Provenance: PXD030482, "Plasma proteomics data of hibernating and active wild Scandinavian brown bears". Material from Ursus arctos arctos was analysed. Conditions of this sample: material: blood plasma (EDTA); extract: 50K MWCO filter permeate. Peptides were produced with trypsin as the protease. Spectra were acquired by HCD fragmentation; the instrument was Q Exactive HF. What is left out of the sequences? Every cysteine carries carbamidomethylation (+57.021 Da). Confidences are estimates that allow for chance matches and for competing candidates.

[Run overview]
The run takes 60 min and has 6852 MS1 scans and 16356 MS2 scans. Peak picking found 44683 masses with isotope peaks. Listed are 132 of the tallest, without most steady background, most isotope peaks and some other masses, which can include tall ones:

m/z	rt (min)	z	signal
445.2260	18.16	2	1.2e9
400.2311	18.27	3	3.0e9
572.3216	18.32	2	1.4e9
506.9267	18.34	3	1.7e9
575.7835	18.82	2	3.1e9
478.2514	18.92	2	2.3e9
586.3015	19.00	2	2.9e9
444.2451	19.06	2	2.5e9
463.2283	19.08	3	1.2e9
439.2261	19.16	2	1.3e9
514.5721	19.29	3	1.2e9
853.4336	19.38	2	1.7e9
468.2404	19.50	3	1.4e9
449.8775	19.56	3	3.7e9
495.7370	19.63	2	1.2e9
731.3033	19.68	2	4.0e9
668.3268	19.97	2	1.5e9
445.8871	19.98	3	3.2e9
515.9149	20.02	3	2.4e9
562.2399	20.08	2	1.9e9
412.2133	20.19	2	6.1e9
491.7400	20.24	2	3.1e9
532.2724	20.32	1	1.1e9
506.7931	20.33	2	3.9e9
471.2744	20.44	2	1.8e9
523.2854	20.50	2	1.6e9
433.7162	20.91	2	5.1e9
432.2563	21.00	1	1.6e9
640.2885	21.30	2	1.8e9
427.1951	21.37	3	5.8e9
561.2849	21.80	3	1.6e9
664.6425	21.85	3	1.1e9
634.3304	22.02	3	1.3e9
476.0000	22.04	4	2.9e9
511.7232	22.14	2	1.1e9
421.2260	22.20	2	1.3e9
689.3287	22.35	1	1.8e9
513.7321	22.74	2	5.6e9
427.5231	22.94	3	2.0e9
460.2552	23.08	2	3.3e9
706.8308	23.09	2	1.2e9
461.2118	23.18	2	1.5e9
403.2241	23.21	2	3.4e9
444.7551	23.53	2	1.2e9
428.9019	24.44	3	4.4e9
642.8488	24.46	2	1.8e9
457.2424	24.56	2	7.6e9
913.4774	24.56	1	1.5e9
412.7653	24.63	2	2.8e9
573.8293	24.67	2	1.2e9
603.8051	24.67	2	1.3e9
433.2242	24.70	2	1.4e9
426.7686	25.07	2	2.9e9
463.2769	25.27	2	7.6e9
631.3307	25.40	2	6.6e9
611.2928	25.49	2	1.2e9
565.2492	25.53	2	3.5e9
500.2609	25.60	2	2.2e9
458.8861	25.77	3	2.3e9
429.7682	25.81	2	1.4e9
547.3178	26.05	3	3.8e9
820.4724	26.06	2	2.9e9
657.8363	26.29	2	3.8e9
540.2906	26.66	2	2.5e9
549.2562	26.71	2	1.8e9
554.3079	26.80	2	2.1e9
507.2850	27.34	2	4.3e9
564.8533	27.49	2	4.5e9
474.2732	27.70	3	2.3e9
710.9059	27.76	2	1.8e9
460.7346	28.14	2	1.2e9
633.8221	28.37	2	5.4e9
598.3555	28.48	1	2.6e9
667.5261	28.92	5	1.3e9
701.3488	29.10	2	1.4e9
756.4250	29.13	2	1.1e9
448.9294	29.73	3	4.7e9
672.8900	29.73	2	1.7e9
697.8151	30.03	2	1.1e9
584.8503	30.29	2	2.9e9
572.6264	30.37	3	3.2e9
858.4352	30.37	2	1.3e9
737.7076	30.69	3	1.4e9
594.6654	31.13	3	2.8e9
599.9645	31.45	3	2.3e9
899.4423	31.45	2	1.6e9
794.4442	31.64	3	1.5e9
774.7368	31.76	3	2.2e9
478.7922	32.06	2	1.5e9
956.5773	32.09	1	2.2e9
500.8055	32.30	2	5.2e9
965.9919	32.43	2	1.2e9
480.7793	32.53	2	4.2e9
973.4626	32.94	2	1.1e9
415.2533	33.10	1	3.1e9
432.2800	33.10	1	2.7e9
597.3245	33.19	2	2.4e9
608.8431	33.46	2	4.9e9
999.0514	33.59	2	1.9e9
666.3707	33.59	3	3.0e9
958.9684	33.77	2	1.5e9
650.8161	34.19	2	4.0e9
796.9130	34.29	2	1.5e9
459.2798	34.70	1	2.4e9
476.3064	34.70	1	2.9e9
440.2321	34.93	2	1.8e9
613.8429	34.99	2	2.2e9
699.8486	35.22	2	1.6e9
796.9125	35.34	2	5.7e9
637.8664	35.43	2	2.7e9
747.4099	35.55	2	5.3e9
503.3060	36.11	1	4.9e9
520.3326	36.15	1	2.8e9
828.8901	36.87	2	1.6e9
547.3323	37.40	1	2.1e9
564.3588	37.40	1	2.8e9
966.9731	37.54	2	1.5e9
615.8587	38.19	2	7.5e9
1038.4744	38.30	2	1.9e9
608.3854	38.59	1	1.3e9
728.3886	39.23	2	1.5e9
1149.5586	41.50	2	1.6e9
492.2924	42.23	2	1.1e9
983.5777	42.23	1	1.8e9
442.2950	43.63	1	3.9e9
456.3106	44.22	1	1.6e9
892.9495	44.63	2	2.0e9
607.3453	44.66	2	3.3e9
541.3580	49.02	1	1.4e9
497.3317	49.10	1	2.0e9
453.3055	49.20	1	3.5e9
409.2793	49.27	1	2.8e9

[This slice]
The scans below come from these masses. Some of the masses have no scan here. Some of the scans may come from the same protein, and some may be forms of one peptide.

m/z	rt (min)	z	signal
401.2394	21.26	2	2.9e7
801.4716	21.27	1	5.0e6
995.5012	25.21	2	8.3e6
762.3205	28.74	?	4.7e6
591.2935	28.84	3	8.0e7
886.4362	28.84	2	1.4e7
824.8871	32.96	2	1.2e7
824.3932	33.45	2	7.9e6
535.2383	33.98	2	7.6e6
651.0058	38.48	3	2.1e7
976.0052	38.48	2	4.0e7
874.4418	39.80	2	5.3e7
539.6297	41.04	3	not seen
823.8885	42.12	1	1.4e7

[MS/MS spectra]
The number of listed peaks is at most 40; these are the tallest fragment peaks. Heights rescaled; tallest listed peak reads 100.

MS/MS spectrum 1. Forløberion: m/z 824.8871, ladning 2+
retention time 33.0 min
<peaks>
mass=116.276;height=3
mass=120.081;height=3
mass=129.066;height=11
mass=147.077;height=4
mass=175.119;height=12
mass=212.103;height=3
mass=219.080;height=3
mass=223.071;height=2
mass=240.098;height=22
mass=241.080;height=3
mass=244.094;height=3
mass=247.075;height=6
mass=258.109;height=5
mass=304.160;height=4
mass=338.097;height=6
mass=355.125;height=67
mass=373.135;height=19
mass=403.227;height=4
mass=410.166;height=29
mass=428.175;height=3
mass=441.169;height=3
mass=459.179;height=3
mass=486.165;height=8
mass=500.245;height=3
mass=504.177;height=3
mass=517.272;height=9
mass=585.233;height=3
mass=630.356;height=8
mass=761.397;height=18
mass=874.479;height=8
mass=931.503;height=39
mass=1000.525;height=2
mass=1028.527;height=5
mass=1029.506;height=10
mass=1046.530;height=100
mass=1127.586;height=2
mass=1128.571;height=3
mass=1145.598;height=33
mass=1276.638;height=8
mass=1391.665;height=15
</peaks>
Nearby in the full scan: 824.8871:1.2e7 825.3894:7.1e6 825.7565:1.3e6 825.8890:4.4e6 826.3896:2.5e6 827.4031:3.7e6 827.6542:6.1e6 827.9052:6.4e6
Top hit: EQDMVN(deam)GIMLNVER
Match probability: 99%
Other candidates: none
From: Apolipoprotein B (APOB, A0A452SJS0, Ursus americanus)
Peak assignments:
- y1, 175.119
- internal-DM-CO, 219.080
- b2-H2O, 240.098
- b2-NH3, 241.080
- internal-QD, 244.094
- internal-DM, 247.075
- b2, 258.109
- y2, 304.160
- b3-H2O, 355.125
- b3, 373.135
- y3, 403.227
- b4-H2O, 486.165
- y4-NH3, 500.245
- b4, 504.177
- y4, 517.272
- b5-H2O, 585.233
- y5, 630.356
- y6, 761.397
- y7, 874.479
- y8, 931.503
- y9-H2O, 1028.527
- y9-NH3, 1029.506
- y9, 1046.530
- y10-H2O, 1127.586
- y10-NH3, 1128.571
- y10, 1145.598
- y11, 1276.638
- y12, 1391.665

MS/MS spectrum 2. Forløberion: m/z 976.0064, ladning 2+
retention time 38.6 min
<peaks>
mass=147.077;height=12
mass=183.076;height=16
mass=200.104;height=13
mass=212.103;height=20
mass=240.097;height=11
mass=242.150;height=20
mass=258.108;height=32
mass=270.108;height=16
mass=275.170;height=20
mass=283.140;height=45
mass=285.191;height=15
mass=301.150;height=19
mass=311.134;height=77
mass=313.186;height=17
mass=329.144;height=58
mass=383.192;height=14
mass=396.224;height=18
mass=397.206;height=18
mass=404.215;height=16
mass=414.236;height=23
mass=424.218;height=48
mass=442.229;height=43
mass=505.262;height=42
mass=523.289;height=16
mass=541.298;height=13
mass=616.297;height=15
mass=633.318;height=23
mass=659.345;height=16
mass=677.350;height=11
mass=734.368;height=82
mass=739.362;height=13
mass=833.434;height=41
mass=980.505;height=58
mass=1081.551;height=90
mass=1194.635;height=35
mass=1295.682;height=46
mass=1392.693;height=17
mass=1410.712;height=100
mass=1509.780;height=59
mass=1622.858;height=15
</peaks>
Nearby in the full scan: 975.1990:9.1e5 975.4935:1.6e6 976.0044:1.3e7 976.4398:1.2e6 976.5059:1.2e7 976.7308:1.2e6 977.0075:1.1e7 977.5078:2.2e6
Top hit: EAGALVDTLTFVTQTEGAK
Match probability: 99%
Other candidates: none
From: Apolipoprotein B (APOB, A0A452SJS0, Ursus americanus)
Peak assignments:
- b2-H2O, 183.076
- internal-AGA, 200.104
- b3-H2O, 240.097
- internal-GAL, 242.150
- b3, 258.108
- y3, 275.170
- a4, 301.150
- b4-H2O, 311.134
- internal-AGAL, 313.186
- b4, 329.144
- y4, 404.215
- a5, 414.236
- b5-H2O, 424.218
- b5, 442.229
- y5, 505.262
- b6-H2O, 523.289
- b6, 541.298
- y6-NH3, 616.297
- y6, 633.318
- y7, 734.368
- b8-H2O, 739.362
- y8, 833.434
- y9, 980.505
- y10, 1081.551
- y11, 1194.635
- y12, 1295.682
- y13-H2O, 1392.693
- y13, 1410.712
- y14, 1509.780
- y15, 1622.858

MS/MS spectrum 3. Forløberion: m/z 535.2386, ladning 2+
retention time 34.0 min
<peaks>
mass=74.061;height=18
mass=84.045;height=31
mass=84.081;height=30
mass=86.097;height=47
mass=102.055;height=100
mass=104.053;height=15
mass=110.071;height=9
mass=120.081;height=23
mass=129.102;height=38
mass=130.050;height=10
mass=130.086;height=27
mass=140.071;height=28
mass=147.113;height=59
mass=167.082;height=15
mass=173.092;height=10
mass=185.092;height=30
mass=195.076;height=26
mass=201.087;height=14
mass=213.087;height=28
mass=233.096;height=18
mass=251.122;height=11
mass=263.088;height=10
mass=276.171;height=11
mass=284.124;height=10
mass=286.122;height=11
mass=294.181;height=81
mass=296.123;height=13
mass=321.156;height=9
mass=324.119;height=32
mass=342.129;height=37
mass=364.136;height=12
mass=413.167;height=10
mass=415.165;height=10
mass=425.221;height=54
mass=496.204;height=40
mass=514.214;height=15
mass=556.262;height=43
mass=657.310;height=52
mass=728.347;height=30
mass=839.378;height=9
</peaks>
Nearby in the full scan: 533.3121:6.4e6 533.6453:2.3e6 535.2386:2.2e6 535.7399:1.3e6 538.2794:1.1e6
Top hit: (pyro)-QTEATMMFK
Match probability: 99%
Other candidates: none
From: Apolipoprotein B (APOB, A0A452SJS0, Ursus americanus)
Peak assignments:
- immonium T, 74.061
- a1, 84.045
- immonium K-NH3, 84.081
- immonium E, 102.055
- immonium M, 104.053
- immonium F, 120.081
- y1-H2O, 129.102
- y1-NH3, 130.086
- y1, 147.113
- internal-AT, 173.092
- a2, 185.092
- b2-H2O, 195.076
- internal-EA, 201.087
- b2, 213.087
- internal-TM, 233.096
- internal-MM, 263.088
- y2-H2O, 276.171
- y2, 294.181
- b3-H2O, 324.119
- b3, 342.129
- internal-TMM, 364.136
- b4, 413.167
- y3, 425.221
- b5-H2O, 496.204
- b5, 514.214
- y4, 556.262
- y5, 657.310
- y6, 728.347
- y7-H2O, 839.378

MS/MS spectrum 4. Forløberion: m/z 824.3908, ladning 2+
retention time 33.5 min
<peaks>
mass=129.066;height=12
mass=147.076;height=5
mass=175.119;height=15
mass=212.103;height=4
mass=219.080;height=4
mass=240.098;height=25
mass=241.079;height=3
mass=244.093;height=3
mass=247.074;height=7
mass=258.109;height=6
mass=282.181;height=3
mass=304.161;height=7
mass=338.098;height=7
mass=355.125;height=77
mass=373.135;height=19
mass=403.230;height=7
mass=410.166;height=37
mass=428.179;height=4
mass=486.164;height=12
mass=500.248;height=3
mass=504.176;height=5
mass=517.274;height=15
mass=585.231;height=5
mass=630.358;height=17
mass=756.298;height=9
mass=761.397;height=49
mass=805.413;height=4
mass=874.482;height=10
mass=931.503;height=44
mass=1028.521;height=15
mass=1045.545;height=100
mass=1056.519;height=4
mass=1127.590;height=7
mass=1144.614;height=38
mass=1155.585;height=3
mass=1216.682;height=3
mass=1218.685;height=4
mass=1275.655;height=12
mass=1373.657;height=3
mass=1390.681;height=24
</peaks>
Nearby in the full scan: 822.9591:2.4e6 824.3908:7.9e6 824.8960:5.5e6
Relative to scan 1, this peptide measures about 0.99 Da lighter. Shared peaks include scan 1's y1, y2, y3, y4, y5, y6, y7 and y8. Moved by the same mass: scan 1's y9 to 1045.545, y10 to 1144.614, y11 to 1275.655, y12 to 1390.681.
Top hit: EQDMVNGIMLNVER
Match probability: 90%
Other candidates: none
From: Apolipoprotein B (APOB, A0A452SJS0, Ursus americanus)
Peak assignments:
- y1, 175.119
- internal-DM-CO, 219.080
- b2-H2O, 240.098
- b2-NH3, 241.079
- internal-QD, 244.093
- internal-DM, 247.074
- b2, 258.109
- y2, 304.161
- b3-H2O, 355.125
- b3, 373.135
- y3, 403.230
- b4-H2O, 486.164
- y4-NH3, 500.248
- b4, 504.176
- y4, 517.274
- b5-H2O, 585.231
- y5, 630.358
- b7-H2O, 756.298
- y6, 761.397
- y7, 874.482
- y8, 931.503
- y9-NH3, 1028.521
- y9, 1045.545
- y10-NH3, 1127.590
- y10, 1144.614
- y11, 1275.655
- y12-NH3, 1373.657
- y12, 1390.681

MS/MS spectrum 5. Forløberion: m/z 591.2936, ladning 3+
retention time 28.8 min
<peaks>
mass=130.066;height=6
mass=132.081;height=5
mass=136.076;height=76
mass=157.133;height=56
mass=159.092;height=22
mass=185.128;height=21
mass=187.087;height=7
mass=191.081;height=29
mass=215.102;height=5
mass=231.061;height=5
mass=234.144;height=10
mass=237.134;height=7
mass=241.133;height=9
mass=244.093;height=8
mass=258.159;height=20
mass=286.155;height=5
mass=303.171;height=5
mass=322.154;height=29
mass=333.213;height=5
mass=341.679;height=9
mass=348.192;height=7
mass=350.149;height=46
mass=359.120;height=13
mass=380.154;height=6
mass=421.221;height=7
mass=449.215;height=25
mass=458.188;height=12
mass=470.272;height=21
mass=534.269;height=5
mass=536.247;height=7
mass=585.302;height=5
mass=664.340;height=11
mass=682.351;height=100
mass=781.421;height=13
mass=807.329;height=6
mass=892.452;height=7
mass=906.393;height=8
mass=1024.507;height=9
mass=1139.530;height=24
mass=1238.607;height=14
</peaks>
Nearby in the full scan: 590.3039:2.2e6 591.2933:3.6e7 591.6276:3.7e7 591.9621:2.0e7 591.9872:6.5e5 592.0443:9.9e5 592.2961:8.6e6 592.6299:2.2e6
Top hit: ALYWVDDQVPDHVSK
Match probability: 99%
Other candidates: none
From: Apolipoprotein B (APOB, A0A452SJS0, Ursus americanus)
Peak assignments:
- immonium Y, 136.076
- a2, 157.133
- immonium W, 159.092
- b2, 185.128
- internal-VD, 215.102
- internal-DD, 231.061
- y2, 234.144
- internal-HV, 237.134
- internal-DQ, 244.093
- internal-WV-CO, 258.159
- internal-WV, 286.155
- internal-YW-CO, 322.154
- y3, 333.213
- y6^2+, 341.679
- b3, 348.192
- internal-YW, 350.149
- internal-DDQ, 359.120
- internal-YWV, 449.215
- internal-VDDQ, 458.188
- y4, 470.272
- b4, 534.269
- internal-PDHVS, 536.247
- y5, 585.302
- y6-H2O, 664.340
- y6, 682.351
- y7, 781.421
- y8-NH3, 892.452
- y9, 1024.507
- y10, 1139.530
- y11, 1238.607

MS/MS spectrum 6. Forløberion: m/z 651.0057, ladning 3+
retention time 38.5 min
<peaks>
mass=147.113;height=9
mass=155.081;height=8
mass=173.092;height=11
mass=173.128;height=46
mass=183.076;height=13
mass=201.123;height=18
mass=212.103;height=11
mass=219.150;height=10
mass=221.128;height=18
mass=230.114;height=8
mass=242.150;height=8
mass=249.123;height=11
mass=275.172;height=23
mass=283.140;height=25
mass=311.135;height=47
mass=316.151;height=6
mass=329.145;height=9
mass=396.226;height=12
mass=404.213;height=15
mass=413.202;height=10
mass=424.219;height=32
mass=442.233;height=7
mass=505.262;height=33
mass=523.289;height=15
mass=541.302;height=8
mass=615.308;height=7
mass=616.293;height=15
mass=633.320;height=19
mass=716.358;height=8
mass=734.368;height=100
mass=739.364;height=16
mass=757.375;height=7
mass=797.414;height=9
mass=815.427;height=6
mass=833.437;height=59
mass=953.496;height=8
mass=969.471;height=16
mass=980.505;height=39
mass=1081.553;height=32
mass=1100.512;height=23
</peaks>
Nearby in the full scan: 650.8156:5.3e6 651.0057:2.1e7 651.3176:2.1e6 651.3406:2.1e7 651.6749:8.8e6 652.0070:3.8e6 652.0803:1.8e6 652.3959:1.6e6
The same neutral mass as scan 2, in a different charge state and at about the same time. The peaks in common include scan 2's y3, y4, y5, y6, y7, y8, y9 and y10.
Top hit: EAGALVDTLTFVTQTEGAK
Match probability: 99%
Other candidates: none
From: Apolipoprotein B (APOB, A0A452SJS0, Ursus americanus)
Peak assignments:
- y1, 147.113
- a2, 173.092
- b2-H2O, 183.076
- y2-NH3, 201.123
- internal-TF-CO, 221.128
- a3, 230.114
- internal-GAL, 242.150
- internal-TF, 249.123
- y3, 275.172
- b4-H2O, 311.135
- internal-VDT, 316.151
- b4, 329.145
- y4, 404.213
- b5-H2O, 424.219
- b5, 442.233
- y5, 505.262
- b6-H2O, 523.289
- b6, 541.302
- y6-H2O, 615.308
- y6-NH3, 616.293
- y6, 633.320
- y7-H2O, 716.358
- y7, 734.368
- b8-H2O, 739.364
- b8, 757.375
- y8-H2O, 815.427
- y8, 833.437
- b10-H2O, 953.496
- y9, 980.505
- y10, 1081.553

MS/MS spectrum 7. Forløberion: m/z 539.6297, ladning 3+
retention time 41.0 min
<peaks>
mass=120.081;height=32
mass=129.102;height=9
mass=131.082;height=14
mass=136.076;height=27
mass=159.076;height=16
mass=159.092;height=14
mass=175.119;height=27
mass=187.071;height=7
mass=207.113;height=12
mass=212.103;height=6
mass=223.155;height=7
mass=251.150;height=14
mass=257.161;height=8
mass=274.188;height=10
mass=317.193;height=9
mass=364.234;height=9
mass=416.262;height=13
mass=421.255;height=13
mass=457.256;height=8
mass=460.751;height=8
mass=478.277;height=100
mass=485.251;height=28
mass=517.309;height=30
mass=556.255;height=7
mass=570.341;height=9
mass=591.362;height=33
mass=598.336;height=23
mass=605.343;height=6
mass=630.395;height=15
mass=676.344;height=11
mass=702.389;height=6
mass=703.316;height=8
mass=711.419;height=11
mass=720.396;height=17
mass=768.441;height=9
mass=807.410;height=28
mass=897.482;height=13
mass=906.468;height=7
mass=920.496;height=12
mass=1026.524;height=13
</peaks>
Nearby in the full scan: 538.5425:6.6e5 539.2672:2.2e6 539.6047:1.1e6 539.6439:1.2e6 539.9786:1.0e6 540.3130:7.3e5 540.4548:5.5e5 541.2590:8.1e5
Top hit: AYLHILGEELGFVR
Match probability: 99%
Other candidates: none
From: Apolipoprotein B (APOB, A0A452SJS0, Ursus americanus)
Peak assignments:
- immonium F, 120.081
- immonium Y, 136.076
- internal-GE-CO, 159.076
- y1, 175.119
- internal-GE, 187.071
- a2, 207.113
- internal-LH-CO, 223.155
- internal-LH, 251.150
- y2-NH3, 257.161
- y2, 274.188
- internal-LHI, 364.234
- y3, 421.255
- a4, 457.256
- y4, 478.277
- b4, 485.251
- a5, 570.341
- y5, 591.362
- b5, 598.336
- y6-H2O, 702.389
- b6, 711.419
- b7, 768.441
- b8, 897.482
- y8, 906.468
- b9, 1026.524

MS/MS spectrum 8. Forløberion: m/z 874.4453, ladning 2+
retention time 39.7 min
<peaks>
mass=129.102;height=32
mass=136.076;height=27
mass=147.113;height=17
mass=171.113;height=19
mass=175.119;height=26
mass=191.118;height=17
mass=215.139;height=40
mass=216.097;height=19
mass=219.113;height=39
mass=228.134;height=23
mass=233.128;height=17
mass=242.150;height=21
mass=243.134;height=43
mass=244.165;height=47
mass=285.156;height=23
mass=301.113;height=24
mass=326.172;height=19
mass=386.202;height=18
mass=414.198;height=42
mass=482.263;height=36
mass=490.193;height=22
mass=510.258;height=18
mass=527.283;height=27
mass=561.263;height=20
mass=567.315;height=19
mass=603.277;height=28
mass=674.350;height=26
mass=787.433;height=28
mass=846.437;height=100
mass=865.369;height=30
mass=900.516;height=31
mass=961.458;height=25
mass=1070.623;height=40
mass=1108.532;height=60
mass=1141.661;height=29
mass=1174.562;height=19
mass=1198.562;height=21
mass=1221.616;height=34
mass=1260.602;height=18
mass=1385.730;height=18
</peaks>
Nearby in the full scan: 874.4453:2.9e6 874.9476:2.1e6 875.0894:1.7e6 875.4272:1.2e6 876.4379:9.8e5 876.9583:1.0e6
Top hit: IEGNLIFDPNN(deam)YLPK
Match probability: 50%
Other candidates: IEGNLIFDPN(deam)NYLPK (prob. 45%)
The peaks do not settle the modification site.
From: Apolipoprotein B (APOB, A0A452SJS0, Ursus americanus)
Peak assignments, taking the likeliest candidate:
- y1-H2O, 129.102
- immonium Y, 136.076
- y1, 147.113
- a2, 215.139
- internal-NL, 228.134
- b2, 243.134
- y2, 244.165
- internal-GNL, 285.156
- internal-EGN, 301.113
- a4, 386.202
- b4, 414.198
- internal-PNN(deam)Y, 490.193
- b5-NH3, 510.258
- b5, 527.283
- internal-PNN(deam)YL, 603.277
- b7, 787.433
- y7, 846.437
- y8, 961.458
- y9, 1108.532
- y10, 1221.616

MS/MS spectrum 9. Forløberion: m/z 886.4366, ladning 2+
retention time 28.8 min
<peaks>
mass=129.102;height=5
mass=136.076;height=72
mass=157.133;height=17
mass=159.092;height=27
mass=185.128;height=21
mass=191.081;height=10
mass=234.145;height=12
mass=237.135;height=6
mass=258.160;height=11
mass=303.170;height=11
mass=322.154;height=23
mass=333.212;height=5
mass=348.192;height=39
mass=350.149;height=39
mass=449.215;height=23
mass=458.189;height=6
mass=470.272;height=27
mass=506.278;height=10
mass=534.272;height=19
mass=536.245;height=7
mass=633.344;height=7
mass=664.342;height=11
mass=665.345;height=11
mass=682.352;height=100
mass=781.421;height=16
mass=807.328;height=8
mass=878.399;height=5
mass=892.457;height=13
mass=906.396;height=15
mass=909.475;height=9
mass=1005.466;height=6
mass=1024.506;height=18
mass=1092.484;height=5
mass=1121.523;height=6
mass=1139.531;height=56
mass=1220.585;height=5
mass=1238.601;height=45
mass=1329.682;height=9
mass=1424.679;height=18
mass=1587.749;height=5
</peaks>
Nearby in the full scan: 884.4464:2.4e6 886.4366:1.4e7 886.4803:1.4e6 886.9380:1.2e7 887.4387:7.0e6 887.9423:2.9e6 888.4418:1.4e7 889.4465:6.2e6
Same neutral mass as scan 5, at another charge and at about the same time. Shared peaks include that scan's y2, y3, y4, y6, y7, y9, y10 and y11.
Top hit: ALYWVDDQVPDHVSK
Match probability: 99%
Other candidates: none
From: Apolipoprotein B (APOB, A0A452SJS0, Ursus americanus)
Peak assignments:
- y1-H2O, 129.102
- immonium Y, 136.076
- a2, 157.133
- immonium W, 159.092
- b2, 185.128
- y2, 234.145
- internal-HV, 237.135
- internal-YW-CO, 322.154
- y3, 333.212
- b3, 348.192
- internal-YW, 350.149
- internal-YWV, 449.215
- internal-VDDQ, 458.189
- y4, 470.272
- a4, 506.278
- b4, 534.272
- internal-PDHVS, 536.245
- b5, 633.344
- y6-H2O, 664.342
- y6, 682.352
- y7, 781.421
- y8-NH3, 892.457
- y8, 909.475
- y9, 1024.506
- y10-H2O, 1121.523
- y10, 1139.531
- y11-H2O, 1220.585
- y11, 1238.601
- y12, 1424.679
- y13, 1587.749

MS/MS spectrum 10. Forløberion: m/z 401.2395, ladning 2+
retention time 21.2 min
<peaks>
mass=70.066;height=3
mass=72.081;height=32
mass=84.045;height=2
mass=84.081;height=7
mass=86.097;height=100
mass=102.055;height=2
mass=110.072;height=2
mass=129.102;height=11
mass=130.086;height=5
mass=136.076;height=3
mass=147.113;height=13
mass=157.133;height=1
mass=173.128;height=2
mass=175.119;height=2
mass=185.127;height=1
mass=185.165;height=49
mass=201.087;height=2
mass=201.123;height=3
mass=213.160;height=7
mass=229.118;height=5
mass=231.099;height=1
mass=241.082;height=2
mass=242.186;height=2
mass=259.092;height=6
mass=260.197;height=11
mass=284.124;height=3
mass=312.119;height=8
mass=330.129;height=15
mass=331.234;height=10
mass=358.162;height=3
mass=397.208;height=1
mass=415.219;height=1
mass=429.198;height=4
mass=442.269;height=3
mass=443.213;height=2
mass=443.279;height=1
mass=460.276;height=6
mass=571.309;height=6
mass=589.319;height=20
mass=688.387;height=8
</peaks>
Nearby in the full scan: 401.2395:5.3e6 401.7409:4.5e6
Top hit: LVEEALK
Match probability: 99%
Other candidates: none
From: Apolipoprotein B (APOB, A0A452SJS0, Ursus americanus)
Peak assignments:
- immonium V, 72.081
- immonium E-H2O, 84.045
- immonium K-NH3, 84.081
- immonium L/I, 86.097
- immonium E, 102.055
- y1-H2O, 129.102
- y1-NH3, 130.086
- y1, 147.113
- internal-AL-CO, 157.133
- internal-AL, 185.127
- a2, 185.165
- internal-EA, 201.087
- internal-VE-CO, 201.123
- b2, 213.160
- internal-VE, 229.118
- internal-EE-CO, 231.099
- internal-EE-H2O, 241.082
- y2-H2O, 242.186
- internal-EE, 259.092
- y2, 260.197
- internal-EEA-H2O, 312.119
- internal-EEA, 330.129
- y3, 331.234
- internal-VEE, 358.162
- internal-VEEA, 429.198
- y4-H2O, 442.269
- internal-EEAL, 443.213
- y4, 460.276
- y5-H2O, 571.309
- y5, 589.319
- y6, 688.387

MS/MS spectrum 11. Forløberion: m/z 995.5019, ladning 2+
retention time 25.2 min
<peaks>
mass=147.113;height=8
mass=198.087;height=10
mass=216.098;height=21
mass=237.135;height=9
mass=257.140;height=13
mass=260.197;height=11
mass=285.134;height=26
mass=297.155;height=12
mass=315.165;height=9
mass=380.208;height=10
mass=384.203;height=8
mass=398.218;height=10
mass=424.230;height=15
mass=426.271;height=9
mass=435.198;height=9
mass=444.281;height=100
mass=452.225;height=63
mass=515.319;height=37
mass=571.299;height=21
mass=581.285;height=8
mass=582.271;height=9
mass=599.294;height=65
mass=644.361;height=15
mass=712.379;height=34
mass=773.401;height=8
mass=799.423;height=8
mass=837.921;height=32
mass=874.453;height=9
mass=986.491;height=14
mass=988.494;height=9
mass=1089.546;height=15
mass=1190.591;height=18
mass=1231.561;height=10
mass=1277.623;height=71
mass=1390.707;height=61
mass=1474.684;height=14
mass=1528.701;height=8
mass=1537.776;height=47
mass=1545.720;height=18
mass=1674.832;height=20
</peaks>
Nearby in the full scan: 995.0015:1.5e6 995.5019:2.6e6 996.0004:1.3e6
Top hit: NTVHFISTTNTEEAPSLK as its M+1 isotope
Match probability: 99%
Other candidates: none
From: Apolipoprotein B (APOB, A0A452SJS0, Ursus americanus)
Peak assignments:
- y1, 147.113
- b2-H2O, 198.087
- b2, 216.098
- internal-VH, 237.135
- internal-HF-CO, 257.140
- y2, 260.197
- internal-HF, 285.134
- b3-H2O, 297.155
- b3, 315.165
- internal-VHF, 384.203
- internal-HFI, 398.218
- a4, 424.230
- y4-H2O, 426.271
- b4-NH3, 435.198
- y4, 444.281
- b4, 452.225
- y5, 515.319
- a5, 571.299
- b5-H2O, 581.285
- b5-NH3, 582.271
- b5, 599.294
- y6, 644.361
- b6, 712.379
- y7, 773.401
- y15^2+, 837.921
- y8, 874.453
- parent-NH3^2+, 986.491
- y9, 988.494
- y10, 1089.546
- y11, 1190.591
- y12, 1277.623
- y13, 1390.707
- b13, 1474.684
- b14-NH3, 1528.701
- y14, 1537.776
- b14, 1545.720
- y15, 1674.832

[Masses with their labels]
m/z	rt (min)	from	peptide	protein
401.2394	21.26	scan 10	LVEEALK	APOB
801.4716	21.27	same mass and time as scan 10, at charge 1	LVEEALK	APOB
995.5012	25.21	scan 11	NTVHFISTTNTEEAPSLK as its M+1 isotope	APOB
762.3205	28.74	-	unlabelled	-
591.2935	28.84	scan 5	ALYWVDDQVPDHVSK	APOB
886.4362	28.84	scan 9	ALYWVDDQVPDHVSK	APOB
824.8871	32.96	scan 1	EQDMVN(deam)GIMLNVER	APOB
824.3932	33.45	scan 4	EQDMVNGIMLNVER	APOB
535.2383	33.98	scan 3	(pyro)-QTEATMMFK	APOB
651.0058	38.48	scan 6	EAGALVDTLTFVTQTEGAK	APOB
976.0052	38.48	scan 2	EAGALVDTLTFVTQTEGAK	APOB
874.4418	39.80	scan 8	IEGNLIFDPNN(deam)YLPK (site uncertain)	APOB
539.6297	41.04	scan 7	AYLHILGEELGFVR	APOB
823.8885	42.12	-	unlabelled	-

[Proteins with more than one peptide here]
- Scans 1, 2, 3, 4, 5, 6, 7, 8, 9, 10 and 11: 8 peptides of Apolipoprotein B (APOB, A0A452SJS0, Ursus americanus). These scans cover residues 602-608, 643-657, 706-720, 735-748, 763-776, 928-945 and 1014-1041 of its 4436 residues.